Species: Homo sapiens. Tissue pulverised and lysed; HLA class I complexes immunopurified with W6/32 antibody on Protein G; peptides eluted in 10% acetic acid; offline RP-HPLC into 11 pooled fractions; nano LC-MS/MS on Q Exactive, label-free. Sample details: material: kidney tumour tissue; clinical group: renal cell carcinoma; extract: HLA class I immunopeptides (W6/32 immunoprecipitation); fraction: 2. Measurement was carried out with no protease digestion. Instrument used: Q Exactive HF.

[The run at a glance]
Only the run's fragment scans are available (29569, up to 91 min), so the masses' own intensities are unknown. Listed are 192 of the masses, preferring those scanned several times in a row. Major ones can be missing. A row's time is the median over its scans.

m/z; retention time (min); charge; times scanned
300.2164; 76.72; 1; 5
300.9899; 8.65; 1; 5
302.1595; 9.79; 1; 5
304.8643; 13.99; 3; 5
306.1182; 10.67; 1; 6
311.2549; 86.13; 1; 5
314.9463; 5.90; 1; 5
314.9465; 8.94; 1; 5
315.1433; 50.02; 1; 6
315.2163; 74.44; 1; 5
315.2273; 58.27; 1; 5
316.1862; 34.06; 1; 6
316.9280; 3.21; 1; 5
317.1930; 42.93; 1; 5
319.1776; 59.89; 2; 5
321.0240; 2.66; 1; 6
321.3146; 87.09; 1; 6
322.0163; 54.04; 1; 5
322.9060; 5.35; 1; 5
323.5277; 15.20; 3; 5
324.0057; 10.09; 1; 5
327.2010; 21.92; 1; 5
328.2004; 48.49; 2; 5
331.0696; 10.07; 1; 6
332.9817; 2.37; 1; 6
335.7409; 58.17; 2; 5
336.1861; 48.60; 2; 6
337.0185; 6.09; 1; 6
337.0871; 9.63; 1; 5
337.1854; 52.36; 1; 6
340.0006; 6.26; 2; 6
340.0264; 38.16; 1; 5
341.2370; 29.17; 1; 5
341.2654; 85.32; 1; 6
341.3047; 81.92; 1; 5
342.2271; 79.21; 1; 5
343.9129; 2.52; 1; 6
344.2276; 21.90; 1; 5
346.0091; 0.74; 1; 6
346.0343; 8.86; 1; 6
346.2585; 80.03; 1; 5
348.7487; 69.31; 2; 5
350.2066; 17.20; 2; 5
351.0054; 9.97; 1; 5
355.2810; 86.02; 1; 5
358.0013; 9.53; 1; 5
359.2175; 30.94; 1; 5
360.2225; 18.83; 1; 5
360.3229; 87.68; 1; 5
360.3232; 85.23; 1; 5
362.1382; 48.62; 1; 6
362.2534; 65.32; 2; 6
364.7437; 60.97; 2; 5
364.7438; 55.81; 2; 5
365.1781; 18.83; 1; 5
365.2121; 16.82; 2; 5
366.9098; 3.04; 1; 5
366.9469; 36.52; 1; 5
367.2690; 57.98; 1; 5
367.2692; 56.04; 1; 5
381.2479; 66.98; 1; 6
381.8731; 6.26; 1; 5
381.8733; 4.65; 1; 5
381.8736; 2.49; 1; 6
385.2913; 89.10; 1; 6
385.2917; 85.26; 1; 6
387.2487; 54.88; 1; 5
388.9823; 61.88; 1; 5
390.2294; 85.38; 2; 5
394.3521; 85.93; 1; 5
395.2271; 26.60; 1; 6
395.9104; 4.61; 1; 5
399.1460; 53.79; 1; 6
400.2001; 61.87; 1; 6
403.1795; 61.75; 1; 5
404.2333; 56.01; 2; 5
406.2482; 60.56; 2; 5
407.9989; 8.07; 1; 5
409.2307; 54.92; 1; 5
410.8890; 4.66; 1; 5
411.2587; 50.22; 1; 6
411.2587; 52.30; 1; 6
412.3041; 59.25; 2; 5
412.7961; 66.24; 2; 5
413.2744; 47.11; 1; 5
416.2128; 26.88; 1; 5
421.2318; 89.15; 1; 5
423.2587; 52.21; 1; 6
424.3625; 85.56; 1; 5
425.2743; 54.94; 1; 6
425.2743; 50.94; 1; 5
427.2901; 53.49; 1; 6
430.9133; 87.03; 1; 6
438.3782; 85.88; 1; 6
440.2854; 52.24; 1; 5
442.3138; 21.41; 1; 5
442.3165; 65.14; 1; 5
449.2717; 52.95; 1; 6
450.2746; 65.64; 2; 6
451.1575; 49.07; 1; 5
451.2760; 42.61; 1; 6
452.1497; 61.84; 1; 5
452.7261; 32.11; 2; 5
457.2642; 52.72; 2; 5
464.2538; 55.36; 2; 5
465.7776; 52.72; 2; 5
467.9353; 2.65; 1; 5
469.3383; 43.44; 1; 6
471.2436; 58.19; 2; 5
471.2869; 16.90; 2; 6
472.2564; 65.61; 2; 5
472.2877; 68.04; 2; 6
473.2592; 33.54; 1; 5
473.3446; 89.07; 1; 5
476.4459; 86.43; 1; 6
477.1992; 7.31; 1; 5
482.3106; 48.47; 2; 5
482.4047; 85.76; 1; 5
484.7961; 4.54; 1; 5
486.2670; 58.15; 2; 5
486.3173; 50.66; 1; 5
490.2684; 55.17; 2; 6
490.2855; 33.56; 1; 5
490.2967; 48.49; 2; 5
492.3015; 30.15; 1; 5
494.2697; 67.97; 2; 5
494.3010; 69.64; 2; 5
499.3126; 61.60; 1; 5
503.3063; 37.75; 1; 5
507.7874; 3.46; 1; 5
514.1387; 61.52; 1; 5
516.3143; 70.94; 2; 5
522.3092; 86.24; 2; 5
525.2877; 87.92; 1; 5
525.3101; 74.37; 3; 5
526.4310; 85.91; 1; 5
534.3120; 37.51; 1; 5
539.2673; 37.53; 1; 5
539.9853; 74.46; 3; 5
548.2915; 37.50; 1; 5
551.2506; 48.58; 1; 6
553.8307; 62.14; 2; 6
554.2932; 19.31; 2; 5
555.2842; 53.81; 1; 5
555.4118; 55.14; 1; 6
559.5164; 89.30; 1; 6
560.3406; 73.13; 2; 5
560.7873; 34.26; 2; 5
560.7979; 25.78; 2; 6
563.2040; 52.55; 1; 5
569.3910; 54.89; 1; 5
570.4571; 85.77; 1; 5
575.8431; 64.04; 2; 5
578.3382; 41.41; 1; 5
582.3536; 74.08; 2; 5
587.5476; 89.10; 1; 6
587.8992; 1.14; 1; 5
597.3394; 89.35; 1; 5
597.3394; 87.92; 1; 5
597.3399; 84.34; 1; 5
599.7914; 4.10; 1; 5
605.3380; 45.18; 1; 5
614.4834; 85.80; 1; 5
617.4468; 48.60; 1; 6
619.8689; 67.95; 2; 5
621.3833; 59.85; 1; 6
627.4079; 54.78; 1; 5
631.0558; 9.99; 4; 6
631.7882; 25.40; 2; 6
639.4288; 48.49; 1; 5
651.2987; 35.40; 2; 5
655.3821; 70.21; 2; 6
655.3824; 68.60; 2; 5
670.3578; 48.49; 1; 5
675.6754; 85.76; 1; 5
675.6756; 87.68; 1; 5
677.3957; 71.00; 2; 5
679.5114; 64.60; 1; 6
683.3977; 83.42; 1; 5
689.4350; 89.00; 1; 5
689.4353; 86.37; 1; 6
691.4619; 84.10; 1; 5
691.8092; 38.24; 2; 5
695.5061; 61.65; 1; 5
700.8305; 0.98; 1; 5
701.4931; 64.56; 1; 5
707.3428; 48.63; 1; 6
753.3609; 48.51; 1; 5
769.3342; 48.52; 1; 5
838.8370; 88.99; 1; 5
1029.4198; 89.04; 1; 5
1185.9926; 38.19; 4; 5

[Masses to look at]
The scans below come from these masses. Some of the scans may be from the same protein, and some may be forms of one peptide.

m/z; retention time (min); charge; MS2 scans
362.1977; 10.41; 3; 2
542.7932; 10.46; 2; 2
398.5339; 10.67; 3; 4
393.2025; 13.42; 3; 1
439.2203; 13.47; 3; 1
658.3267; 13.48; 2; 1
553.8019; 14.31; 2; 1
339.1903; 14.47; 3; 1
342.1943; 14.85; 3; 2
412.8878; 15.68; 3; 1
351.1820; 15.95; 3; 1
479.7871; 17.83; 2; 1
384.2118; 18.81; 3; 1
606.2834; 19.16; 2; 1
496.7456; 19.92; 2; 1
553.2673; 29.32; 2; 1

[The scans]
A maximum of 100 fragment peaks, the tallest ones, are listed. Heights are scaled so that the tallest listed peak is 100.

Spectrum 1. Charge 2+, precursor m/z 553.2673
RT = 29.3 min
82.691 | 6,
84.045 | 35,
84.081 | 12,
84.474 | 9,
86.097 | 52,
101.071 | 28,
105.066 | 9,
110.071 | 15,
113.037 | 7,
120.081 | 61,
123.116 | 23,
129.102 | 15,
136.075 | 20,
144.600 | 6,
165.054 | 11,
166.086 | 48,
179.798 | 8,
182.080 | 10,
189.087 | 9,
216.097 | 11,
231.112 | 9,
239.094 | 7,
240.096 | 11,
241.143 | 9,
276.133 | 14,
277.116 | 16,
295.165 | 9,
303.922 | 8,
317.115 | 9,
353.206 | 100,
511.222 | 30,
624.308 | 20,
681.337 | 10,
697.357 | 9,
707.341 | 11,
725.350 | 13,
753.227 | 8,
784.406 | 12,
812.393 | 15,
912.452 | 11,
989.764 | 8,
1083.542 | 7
Likeliest peptide: [-17.0265]-QQRDLTSQF (prob. 99%)
From: Protein Niban 1 (NIBAN1, Q9BZQ8)
Matched peaks: 84.045 a1, 86.097 imm L/I, 101.071 imm Q, 120.081 imm F, 166.086 y1, 189.087 TS internal, 216.097 SQ internal, 240.096 b2, 276.133 y2-H2O, 277.116 y2-NH3, 511.222 b4, 624.308 b5, 697.357 a6, 707.341 b6-H2O, 725.350 b6, 812.393 b7

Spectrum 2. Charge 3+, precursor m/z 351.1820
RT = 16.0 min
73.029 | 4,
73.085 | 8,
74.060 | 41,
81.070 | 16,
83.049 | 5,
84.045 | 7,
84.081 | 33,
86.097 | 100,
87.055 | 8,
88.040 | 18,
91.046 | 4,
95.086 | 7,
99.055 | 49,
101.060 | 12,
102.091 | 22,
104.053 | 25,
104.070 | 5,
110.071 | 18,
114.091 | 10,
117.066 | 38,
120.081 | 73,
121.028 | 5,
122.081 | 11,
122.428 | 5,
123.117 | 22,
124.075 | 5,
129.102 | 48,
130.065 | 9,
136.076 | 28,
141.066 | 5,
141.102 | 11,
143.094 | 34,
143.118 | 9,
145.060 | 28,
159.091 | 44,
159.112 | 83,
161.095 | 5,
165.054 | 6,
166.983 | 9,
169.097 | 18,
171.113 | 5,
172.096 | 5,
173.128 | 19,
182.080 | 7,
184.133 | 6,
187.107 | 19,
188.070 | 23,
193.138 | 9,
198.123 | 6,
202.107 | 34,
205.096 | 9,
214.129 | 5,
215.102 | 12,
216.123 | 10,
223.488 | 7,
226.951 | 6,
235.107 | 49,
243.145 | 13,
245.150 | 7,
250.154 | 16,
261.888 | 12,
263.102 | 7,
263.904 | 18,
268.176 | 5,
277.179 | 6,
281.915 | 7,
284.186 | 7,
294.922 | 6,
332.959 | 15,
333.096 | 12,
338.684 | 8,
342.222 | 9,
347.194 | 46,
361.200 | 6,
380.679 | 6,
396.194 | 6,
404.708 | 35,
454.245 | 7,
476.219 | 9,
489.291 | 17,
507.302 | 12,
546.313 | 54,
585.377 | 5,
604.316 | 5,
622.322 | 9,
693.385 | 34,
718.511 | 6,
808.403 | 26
Likeliest peptide: GSVDFGRKW (prob. 99%)
From: Fibrinogen beta chain (FGB, P02675)
Matched peaks: 84.081 imm K-NH3, 88.040 imm D, 117.066 a2, 120.081 imm F, 145.060 b2, 159.091 imm W, 205.096 y1, 245.150 y3 2+, 338.684 y5-NH3 2+, 342.222 GRK internal, 347.194 y5 2+, 396.194 y6-NH3 2+, 404.708 y6 2+, 454.245 y7 2+, 489.291 y3, 546.313 y4, 693.385 y5, 808.403 y6

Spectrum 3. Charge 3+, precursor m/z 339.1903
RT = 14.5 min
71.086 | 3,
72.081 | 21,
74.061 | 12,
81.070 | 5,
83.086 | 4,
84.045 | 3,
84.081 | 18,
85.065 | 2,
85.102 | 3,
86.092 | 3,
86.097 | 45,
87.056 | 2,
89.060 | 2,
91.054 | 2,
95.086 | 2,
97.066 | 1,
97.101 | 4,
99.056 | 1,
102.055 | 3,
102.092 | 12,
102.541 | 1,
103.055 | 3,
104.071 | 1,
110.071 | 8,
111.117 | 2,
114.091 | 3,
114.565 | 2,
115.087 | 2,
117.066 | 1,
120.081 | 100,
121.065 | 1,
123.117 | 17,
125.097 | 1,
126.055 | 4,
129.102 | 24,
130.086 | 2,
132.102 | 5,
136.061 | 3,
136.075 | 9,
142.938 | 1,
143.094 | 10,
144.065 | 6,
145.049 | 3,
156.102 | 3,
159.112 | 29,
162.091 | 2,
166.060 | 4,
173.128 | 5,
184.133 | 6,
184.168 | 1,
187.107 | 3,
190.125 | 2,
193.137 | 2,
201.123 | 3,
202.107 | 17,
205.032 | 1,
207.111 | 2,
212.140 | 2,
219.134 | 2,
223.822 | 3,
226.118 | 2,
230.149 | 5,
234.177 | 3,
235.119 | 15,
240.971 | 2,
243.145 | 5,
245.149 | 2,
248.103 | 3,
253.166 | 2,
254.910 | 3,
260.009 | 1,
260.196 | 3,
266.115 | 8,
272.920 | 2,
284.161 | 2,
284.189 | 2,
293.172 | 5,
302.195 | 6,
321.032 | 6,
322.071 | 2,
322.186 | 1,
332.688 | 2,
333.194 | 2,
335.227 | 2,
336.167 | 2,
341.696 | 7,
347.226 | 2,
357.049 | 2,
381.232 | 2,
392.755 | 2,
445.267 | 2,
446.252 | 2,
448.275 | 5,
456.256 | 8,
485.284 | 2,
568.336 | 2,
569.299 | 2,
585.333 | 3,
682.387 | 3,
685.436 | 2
Likeliest peptide: FSVPHTKSL (prob. 99%)
From: Transcriptional adapter 3 (TADA3, O75528)
Matched peaks: 72.081 imm V, 74.061 imm T, 84.081 imm K-NH3, 86.097 imm L/I, 110.071 imm H, 114.091 y1-H2O, 120.081 imm F, 132.102 y1, 201.123 y2-H2O, 207.111 a2, 219.134 y2, 284.161 y5-H2O 2+, 293.172 y5 2+, 332.688 y6-H2O 2+, 336.167 PHT internal, 341.696 y6 2+, 347.226 y3, 448.275 y4, 585.333 y5, 682.387 y6

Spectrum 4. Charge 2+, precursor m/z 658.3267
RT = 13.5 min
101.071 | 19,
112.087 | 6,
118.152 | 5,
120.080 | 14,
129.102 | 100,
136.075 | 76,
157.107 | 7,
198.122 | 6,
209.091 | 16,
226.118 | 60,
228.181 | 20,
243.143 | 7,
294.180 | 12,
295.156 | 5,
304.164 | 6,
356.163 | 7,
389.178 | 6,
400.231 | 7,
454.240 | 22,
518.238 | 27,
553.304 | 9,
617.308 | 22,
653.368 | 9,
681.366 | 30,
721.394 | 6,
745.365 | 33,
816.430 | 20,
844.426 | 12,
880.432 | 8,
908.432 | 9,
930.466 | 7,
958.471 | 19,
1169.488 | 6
Likeliest peptide: RVM[+15.9949]DVQYNKF (prob. 99%)
From: MHC class II transactivator (CIITA, P33076)
Matched peaks: 101.071 imm Q, 112.087 imm R-NH3, 120.080 imm F, 136.075 imm Y, 228.181 a2, 294.180 y2, 454.240 b4-CH4SO, 518.238 b4, 617.308 b5, 681.366 b6-CH4SO, 745.365 b6, 844.426 b7-CH4SO, 880.432 a7, 908.432 b7, 958.471 b8-CH4SO

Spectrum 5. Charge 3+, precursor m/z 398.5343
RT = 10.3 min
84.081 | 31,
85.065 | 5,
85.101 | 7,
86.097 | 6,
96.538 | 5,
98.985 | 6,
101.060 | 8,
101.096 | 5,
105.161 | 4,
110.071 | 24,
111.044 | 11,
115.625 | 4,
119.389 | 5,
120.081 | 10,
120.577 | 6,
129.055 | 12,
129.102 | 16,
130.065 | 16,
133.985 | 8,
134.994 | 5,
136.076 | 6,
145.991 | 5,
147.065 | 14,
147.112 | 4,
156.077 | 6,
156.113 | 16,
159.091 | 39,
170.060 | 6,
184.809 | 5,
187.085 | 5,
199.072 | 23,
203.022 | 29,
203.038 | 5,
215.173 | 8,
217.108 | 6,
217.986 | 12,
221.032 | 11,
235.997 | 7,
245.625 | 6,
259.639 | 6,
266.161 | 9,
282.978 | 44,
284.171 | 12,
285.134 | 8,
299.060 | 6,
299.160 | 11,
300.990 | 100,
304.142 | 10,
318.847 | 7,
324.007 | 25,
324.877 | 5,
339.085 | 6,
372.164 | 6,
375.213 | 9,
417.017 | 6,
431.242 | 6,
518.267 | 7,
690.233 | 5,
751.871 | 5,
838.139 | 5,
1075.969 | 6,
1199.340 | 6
Likeliest peptide: RM[+15.9949]VSWSFHK (prob. 99%)
From: Fibrinogen beta chain (FGB, P02675)
Matched peaks: 84.081 imm K-NH3, 110.071 imm H, 120.081 imm F, 129.102 y1-H2O, 147.112 y1, 159.091 imm W, 245.625 b4 2+, 259.639 y4 2+, 266.161 y2-H2O, 284.171 y2, 304.142 b2, 375.213 a3, 431.242 y3, 518.267 y4

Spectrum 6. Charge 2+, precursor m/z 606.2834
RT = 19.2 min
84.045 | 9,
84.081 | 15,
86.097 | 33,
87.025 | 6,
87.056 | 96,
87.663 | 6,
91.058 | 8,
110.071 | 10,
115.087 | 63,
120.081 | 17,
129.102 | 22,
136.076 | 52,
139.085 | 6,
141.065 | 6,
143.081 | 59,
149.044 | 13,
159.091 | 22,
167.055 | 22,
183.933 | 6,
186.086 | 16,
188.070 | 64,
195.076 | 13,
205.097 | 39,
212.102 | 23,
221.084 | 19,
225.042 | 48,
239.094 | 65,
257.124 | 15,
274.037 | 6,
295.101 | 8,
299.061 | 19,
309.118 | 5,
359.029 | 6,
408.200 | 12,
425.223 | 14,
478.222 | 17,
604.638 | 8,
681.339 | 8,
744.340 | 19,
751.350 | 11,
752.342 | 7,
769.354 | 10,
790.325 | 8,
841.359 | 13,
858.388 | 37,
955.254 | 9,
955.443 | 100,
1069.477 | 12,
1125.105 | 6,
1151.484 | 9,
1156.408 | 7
Likeliest peptide: AANPNGRYYW (prob. 99%)
From: Fibrinogen beta chain (FGB, P02675)
Matched peaks: 87.056 imm N, 115.087 a2, 136.076 imm Y, 143.081 b2, 159.091 imm W, 186.086 AN internal, 205.097 y1, 212.102 NP internal, 257.124 b3, 425.223 PNGR internal, 478.222 y7 2+, 681.339 b7, 744.340 y5, 751.350 PNGRYY internal, 841.359 y6-NH3, 858.388 y6, 955.443 y7, 1069.477 y8

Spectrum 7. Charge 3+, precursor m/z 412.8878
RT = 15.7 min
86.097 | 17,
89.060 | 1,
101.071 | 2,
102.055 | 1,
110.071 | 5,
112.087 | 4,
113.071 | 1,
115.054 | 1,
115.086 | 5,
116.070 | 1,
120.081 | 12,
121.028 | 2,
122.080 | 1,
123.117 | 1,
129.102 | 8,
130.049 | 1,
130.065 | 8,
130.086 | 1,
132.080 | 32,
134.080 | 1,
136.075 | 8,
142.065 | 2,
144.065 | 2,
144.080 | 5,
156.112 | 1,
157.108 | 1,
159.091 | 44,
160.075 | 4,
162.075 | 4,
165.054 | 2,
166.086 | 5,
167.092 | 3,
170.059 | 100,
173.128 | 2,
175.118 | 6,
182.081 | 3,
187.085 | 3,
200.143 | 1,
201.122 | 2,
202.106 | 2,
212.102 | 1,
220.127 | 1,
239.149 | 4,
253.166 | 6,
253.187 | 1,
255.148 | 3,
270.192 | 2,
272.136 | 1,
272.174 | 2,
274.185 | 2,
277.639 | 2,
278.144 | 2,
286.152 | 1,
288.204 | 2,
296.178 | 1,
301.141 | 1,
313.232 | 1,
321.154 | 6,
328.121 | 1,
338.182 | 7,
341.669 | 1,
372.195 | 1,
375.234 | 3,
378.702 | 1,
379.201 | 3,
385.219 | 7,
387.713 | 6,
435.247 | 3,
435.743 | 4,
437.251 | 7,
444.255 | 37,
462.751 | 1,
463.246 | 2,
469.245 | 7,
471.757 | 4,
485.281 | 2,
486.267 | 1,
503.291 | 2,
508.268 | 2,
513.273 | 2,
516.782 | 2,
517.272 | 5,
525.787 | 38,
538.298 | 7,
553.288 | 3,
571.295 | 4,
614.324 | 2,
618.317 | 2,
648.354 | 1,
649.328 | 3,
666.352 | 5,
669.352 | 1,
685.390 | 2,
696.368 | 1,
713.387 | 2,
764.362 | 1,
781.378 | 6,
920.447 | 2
Likeliest peptide: WLRDQTVRY (prob. 99%)
From: Aggrecan core protein (ACAN, P16112)
Matched peaks: 86.097 imm L/I, 101.071 imm Q, 112.087 imm R-NH3, 136.075 imm Y, 159.091 imm W, 182.081 y1, 220.127 b3-NH3 2+, 272.174 a2, 277.639 b4-NH3 2+, 286.152 b4 2+, 321.154 y2-NH3, 338.182 y2, 341.669 b5-NH3 2+, 385.219 LRD internal, 437.251 y3, 469.245 y7 2+, 485.281 QTVR internal, 513.273 LRDQ internal, 516.782 y8-H2O 2+, 517.272 y8-NH3 2+, 525.787 y8 2+, 538.298 y4, 553.288 b4-H2O, 571.295 b4, 649.328 y5-NH3, 666.352 y5, 764.362 y6-NH3, 781.378 y6, 920.447 y7-NH3

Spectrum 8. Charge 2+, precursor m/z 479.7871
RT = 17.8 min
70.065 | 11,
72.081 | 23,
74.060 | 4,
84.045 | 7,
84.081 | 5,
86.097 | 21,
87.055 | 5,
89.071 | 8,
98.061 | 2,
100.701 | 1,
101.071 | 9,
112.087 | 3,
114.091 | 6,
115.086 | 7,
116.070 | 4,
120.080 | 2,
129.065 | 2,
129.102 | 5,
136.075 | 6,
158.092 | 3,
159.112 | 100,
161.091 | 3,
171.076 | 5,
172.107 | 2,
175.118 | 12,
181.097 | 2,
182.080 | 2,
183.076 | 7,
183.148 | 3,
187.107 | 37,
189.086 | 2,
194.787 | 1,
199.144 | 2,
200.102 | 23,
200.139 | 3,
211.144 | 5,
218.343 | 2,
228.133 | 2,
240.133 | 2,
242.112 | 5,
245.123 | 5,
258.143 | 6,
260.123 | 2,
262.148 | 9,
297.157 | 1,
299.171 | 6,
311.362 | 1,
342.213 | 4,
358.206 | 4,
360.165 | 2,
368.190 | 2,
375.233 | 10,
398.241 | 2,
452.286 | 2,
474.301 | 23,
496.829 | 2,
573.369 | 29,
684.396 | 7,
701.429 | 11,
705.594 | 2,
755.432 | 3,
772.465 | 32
Likeliest peptide: SVAQVVLSR (prob. 99%)
From: Aquaporin-3 (AQP3, Q92482)
Matched peaks: 72.081 imm V, 84.045 imm Q-NH3, 86.097 imm L/I, 101.071 imm Q, 112.087 imm R-NH3, 158.092 y1-NH3, 159.112 a2, 172.107 AQ-CO internal, 175.118 y1, 187.107 b2, 199.144 VV internal, 200.102 AQ internal, 200.139 QV-CO internal, 228.133 QV internal, 240.133 b3-H2O, 245.123 y2-NH3, 258.143 b3, 262.148 y2, 299.171 VAQ internal, 342.213 y6-H2O 2+, 358.206 y3-NH3, 368.190 b4-H2O, 375.233 y3, 398.241 VAQV internal, 474.301 y4, 573.369 y5, 684.396 y6-NH3, 701.429 y6, 755.432 y7-NH3, 772.465 y7

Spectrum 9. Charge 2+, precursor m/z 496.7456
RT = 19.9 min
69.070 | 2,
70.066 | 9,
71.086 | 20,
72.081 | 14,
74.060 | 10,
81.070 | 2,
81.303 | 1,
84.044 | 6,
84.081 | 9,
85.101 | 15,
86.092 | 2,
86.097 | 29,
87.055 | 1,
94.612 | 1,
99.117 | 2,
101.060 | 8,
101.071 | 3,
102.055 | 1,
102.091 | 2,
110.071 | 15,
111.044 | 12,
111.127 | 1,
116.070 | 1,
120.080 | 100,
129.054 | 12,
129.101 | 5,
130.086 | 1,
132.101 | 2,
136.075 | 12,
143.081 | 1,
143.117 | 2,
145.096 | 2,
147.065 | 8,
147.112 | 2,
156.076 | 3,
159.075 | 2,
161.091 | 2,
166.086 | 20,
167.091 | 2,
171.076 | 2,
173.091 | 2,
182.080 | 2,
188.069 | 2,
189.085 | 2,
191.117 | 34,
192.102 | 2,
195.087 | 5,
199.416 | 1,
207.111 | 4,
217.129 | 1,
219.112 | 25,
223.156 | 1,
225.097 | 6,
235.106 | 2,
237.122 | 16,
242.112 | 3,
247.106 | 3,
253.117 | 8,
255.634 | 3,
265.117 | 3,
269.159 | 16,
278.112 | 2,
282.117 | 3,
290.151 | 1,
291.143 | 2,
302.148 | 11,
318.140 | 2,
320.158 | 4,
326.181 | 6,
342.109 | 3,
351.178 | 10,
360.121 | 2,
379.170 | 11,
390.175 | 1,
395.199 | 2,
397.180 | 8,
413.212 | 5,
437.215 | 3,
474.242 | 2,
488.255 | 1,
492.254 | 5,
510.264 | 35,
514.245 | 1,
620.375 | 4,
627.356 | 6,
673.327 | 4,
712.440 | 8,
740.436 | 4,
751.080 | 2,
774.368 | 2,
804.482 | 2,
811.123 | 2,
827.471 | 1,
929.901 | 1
Likeliest peptide: FATYPSGHL (prob. 99%)
From: Aquaporin-3 (AQP3, Q92482)
Matched peaks: 70.066 imm P, 74.060 imm T, 86.097 imm L/I, 110.071 imm H, 120.080 imm F, 132.101 y1, 136.075 imm Y, 145.096 AT-CO internal, 167.091 GH-CO internal, 173.091 AT internal, 191.117 a2, 195.087 GH internal, 207.111 y4 2+, 219.112 b2, 237.122 TY-CO internal, 242.112 PSG internal, 247.106 TY-H2O internal, 255.634 y5 2+, 265.117 TY internal, 269.159 y2, 282.117 SGH internal, 302.148 b3-H2O, 320.158 b3, 326.181 y3, 379.170 PSGH internal, 395.199 y4-H2O, 413.212 y4, 492.254 y5-H2O, 510.264 y5, 673.327 y6, 774.368 y7

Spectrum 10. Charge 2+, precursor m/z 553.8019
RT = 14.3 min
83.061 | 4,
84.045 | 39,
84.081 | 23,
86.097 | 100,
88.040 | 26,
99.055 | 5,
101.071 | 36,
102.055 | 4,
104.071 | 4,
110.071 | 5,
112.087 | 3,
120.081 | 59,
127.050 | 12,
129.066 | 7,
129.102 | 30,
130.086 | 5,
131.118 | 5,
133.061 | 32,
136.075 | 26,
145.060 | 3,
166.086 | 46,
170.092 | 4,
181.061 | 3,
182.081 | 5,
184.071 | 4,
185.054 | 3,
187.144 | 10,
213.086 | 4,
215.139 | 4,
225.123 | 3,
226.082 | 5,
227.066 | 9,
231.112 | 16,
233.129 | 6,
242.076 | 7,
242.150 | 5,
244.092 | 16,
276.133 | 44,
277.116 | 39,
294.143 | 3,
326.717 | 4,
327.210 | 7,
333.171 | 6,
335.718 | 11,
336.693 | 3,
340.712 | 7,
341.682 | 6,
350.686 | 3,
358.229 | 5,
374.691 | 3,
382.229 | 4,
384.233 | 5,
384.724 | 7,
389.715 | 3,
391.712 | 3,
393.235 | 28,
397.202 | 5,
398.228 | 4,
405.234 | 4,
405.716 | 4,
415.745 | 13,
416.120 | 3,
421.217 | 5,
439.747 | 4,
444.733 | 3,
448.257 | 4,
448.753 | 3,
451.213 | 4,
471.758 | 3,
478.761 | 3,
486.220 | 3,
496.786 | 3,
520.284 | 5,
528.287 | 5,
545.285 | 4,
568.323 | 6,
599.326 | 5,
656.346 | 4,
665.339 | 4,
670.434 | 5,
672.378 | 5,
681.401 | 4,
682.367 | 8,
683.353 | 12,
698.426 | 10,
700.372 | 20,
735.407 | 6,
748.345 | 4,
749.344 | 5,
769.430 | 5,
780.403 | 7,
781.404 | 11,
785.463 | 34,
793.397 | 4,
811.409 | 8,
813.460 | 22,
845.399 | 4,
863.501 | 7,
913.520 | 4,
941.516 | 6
Likeliest peptide: DQKRATIQF (prob. 99%)
From: Ribosomal oxygenase 2 (RIOX2, Q8IUF8)
Matched peaks: 84.045 imm Q-NH3, 84.081 imm K-NH3, 86.097 imm L/I, 88.040 a1, 101.071 imm Q, 112.087 imm R-NH3, 120.081 imm F, 166.086 y1, 226.082 b2-H2O, 227.066 b2-NH3, 244.092 b2, 276.133 y2-H2O, 277.116 y2-NH3, 294.143 y2, 341.682 b6-H2O 2+, 350.686 b6 2+, 398.228 b7-H2O 2+, 528.287 b4, 545.285 prec-NH3 2+, 599.326 b5, 672.378 a6, 682.367 b6-H2O, 683.353 b6-NH3, 700.372 b6, 735.407 y6, 785.463 a7, 813.460 b7, 863.501 y7, 913.520 a8, 941.516 b8

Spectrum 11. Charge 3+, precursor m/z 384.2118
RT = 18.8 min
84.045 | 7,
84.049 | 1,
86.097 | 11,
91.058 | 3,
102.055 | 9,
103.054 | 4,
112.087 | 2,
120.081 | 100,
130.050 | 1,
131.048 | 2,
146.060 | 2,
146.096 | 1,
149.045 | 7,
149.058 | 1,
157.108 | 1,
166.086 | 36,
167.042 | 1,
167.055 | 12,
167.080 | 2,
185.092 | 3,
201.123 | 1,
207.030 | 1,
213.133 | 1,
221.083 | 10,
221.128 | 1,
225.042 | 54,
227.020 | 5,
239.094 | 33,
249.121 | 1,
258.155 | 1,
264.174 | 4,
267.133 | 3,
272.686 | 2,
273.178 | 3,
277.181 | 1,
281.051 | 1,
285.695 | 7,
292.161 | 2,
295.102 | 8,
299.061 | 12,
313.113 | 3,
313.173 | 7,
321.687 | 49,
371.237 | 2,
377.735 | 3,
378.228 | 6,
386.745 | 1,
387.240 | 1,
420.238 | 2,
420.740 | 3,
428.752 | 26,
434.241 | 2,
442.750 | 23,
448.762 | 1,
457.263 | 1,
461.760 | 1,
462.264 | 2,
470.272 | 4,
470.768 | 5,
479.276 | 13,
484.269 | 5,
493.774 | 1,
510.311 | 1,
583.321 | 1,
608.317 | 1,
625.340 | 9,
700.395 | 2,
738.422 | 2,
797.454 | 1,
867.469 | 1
Likeliest peptide: RTLRDIETF (prob. 99%)
From: Eukaryotic initiation factor 4A-I (EIF4A1, P60842)
Matched peaks: 84.045 imm E-H2O, 86.097 imm L/I, 102.055 imm E, 112.087 imm R-NH3, 120.081 imm F, 166.086 y1, 249.121 y2-H2O, 258.155 b2, 264.174 b4 2+, 267.133 y2, 313.173 b5-NH3 2+, 321.687 b5 2+, 371.237 b3, 378.228 b6 2+, 442.750 b7 2+, 484.269 b8-H2O 2+, 510.311 b4-NH3, 625.340 b5-NH3, 738.422 b6-NH3, 867.469 b7-NH3

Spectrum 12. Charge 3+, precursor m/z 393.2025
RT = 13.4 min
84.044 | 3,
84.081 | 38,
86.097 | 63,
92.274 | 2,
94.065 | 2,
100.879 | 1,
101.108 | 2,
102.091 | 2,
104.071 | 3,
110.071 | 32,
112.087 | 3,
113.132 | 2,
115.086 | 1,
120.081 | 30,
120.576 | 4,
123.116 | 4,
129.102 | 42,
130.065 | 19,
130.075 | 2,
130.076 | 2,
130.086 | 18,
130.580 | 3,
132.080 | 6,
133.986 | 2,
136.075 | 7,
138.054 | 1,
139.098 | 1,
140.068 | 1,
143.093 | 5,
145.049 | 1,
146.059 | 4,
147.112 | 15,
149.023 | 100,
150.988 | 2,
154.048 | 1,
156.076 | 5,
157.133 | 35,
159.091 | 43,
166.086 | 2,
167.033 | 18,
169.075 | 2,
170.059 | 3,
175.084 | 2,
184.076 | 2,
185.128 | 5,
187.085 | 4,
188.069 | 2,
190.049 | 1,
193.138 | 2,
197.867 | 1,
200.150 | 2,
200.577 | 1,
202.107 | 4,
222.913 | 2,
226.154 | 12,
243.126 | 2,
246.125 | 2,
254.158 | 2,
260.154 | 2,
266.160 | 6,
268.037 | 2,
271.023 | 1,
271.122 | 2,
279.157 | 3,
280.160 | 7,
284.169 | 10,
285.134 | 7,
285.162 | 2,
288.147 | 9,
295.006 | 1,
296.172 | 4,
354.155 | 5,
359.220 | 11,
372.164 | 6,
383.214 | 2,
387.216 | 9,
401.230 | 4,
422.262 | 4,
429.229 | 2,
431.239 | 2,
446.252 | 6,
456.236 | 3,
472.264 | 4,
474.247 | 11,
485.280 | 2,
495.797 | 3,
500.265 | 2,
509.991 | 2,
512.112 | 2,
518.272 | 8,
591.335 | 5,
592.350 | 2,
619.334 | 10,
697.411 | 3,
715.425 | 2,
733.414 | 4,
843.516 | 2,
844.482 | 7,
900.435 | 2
Relative to scan 5, the neutral mass is about 16.00 Da lighter. Shared peaks include scan 5's y1, y2, y3 and y4. Moved by the same mass: that scan's b2 to 288.147.
Likeliest peptide: RMVSWSFHK (prob. 99%)
From: Fibrinogen beta chain (FGB, P02675)
Matched peaks: 84.081 imm K-NH3, 101.108 imm K, 110.071 imm H, 112.087 imm R-NH3, 120.081 imm F, 129.102 y1-H2O, 130.086 y1-NH3, 147.112 y1, 159.091 imm W, 260.154 a2, 266.160 y2-H2O, 271.122 b2-NH3, 284.169 y2, 288.147 b2, 354.155 SFH-H2O internal, 359.220 a3, 372.164 SFH internal, 387.216 b3, 431.239 y3, 446.252 a4, 456.236 b4-H2O, 474.247 b4, 500.265 y4-H2O, 518.272 y4

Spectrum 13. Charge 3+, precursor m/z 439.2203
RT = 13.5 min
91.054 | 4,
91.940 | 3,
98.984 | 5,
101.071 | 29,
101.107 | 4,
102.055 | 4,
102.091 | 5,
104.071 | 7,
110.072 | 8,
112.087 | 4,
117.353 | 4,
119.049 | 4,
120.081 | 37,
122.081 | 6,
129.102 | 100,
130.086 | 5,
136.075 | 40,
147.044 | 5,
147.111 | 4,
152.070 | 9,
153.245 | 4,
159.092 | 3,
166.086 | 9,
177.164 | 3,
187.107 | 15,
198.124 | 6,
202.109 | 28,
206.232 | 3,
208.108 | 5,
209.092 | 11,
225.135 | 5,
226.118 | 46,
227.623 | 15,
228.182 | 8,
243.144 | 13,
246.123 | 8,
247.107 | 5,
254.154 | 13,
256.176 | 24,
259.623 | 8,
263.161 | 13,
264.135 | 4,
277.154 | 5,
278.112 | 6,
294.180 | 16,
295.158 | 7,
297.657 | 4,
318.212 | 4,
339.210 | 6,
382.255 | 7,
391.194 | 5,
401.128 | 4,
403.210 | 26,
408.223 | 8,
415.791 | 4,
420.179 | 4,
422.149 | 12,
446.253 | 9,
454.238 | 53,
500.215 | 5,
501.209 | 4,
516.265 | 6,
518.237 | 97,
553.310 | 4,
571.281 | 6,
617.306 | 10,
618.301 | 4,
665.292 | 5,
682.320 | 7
The same neutral mass as scan 4, at another charge and at about the same time. Shared peaks include that scan's b4, b5 and y2.
Likeliest peptide: RVM[+15.9949]DVQYNKF (prob. 99%)
From: MHC class II transactivator (CIITA, P33076)
Matched peaks: 101.071 imm Q, 101.107 imm K, 112.087 imm R-NH3, 120.081 b2-NH3 2+, 136.075 imm Y, 166.086 y1, 202.109 b3 2+, 228.182 a2, 256.176 b2, 259.623 b4 2+, 277.154 y2-NH3, 294.180 y2, 339.210 b3-CH4SO, 391.194 y3-NH3, 403.210 b3, 408.223 y3, 454.238 b4-CH4SO, 501.209 b4-NH3, 518.237 b4, 553.310 b5-CH4SO, 571.281 y4, 617.306 b5, 682.320 y5-NH3

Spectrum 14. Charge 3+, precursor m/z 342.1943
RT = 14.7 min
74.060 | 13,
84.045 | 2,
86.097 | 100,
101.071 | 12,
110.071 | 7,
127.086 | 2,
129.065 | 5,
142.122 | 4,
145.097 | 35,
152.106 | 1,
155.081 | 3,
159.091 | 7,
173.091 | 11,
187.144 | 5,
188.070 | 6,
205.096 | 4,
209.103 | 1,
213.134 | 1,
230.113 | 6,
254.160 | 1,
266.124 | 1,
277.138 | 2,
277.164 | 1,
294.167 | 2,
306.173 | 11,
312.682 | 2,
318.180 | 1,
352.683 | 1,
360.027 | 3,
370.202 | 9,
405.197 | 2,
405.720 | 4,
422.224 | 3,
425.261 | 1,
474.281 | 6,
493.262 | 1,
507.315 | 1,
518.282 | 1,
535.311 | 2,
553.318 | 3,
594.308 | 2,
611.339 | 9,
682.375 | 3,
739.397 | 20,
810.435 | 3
Likeliest peptide: ITAGAHRLW (prob. 99%)
From: Stearoyl-CoA desaturase (SCD, O00767)
Matched peaks: 74.060 imm T, 86.097 imm L/I, 101.071 AG-CO internal, 110.071 imm H, 129.065 AG internal, 145.097 TA-CO internal, 155.081 TA-H2O internal, 159.091 imm W, 173.091 TA internal, 187.144 a2, 205.096 y1, 209.103 AH internal, 230.113 TAG internal, 266.124 GAH internal, 294.167 HR internal, 306.173 y4 2+, 318.180 y2, 370.202 y6 2+, 405.720 y7 2+, 422.224 GAHR internal, 474.281 y3, 594.308 y4-NH3, 611.339 y4, 682.375 y5, 739.397 y6, 810.435 y7

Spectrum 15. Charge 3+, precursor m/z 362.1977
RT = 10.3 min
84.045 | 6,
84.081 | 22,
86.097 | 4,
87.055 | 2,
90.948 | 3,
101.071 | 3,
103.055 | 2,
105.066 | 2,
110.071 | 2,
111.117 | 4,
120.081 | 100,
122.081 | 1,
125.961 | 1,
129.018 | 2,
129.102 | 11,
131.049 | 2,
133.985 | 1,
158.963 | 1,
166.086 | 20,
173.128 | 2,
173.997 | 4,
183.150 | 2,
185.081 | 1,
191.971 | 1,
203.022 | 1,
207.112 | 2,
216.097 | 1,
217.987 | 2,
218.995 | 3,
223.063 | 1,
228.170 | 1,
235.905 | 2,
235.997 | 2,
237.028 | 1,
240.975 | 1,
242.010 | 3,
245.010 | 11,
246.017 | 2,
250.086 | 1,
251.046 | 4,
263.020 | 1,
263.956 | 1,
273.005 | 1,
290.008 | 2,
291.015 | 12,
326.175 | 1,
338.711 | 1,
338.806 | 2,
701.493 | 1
Likeliest peptide: KVKNSQSFF (prob. 70%); else something else (prob. 30%)
From: Alpha-soluble NSF attachment protein (NAPA, P54920), if the peptide is right
Matched peaks: 84.045 imm Q-NH3, 84.081 imm K-NH3, 87.055 imm N, 101.071 imm Q, 120.081 imm F, 166.086 y1, 216.097 SQ internal, 228.170 b2

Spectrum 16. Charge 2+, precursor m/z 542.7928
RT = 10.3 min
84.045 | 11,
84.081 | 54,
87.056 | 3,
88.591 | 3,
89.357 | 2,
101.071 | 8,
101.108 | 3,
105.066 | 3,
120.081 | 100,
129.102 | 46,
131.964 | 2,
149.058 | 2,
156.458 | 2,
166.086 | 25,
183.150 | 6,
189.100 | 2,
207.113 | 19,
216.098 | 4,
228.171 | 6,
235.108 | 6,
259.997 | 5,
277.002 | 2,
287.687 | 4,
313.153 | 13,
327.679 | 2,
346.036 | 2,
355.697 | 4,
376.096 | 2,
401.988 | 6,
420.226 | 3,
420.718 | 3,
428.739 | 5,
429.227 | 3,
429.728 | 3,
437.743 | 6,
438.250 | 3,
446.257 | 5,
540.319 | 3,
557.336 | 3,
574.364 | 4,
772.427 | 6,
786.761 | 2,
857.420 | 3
Likeliest peptide: KVKNSQSFF (prob. 98%)
From: Alpha-soluble NSF attachment protein (NAPA, P54920)
Matched peaks: 84.045 imm Q-NH3, 84.081 imm K-NH3, 87.056 imm N, 101.071 imm Q, 101.108 a1, 120.081 imm F, 166.086 y1, 207.113 SF-CO internal, 216.098 SQ internal, 228.171 b2, 235.108 SF internal, 313.153 y2, 540.319 b5-NH3, 557.336 b5, 772.427 b7, 857.420 y7

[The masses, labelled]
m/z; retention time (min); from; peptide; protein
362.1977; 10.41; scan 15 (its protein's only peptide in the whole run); KVKNSQSFF (uncertain); NAPA, if the peptide is right (rests on one peptide)
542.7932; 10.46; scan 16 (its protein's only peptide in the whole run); KVKNSQSFF; NAPA (rests on one peptide)
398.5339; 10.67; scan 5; RM[+15.9949]VSWSFHK; FGB
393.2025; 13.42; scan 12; RMVSWSFHK; FGB
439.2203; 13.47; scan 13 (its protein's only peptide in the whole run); RVM[+15.9949]DVQYNKF; CIITA (rests on one peptide)
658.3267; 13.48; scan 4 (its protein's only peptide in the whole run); RVM[+15.9949]DVQYNKF; CIITA (rests on one peptide)
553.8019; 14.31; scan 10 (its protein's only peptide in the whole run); DQKRATIQF; RIOX2 (rests on one peptide)
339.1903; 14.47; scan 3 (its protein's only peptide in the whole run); FSVPHTKSL; TADA3 (rests on one peptide)
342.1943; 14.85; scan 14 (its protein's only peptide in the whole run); ITAGAHRLW; SCD (rests on one peptide)
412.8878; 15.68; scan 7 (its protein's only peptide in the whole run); WLRDQTVRY; ACAN (rests on one peptide)
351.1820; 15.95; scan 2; GSVDFGRKW; FGB
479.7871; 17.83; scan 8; SVAQVVLSR; AQP3
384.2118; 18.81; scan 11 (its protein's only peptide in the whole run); RTLRDIETF; EIF4A1 (rests on one peptide)
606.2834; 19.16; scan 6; AANPNGRYYW; FGB
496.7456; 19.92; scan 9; FATYPSGHL; AQP3
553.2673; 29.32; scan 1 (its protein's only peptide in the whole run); [-17.0265]-QQRDLTSQF; NIBAN1 (rests on one peptide)

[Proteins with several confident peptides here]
- Scans 2, 5, 6 and 12: 3 peptides of Fibrinogen beta chain (FGB, P02675). These scans cover residues 3-11, 288-296 and 439-448 of its 491 residues.
- Scans 8 and 9: 2 peptides of Aquaporin-3 (AQP3, Q92482). These scans cover residues 42-50 and 147-155 of its 292 residues.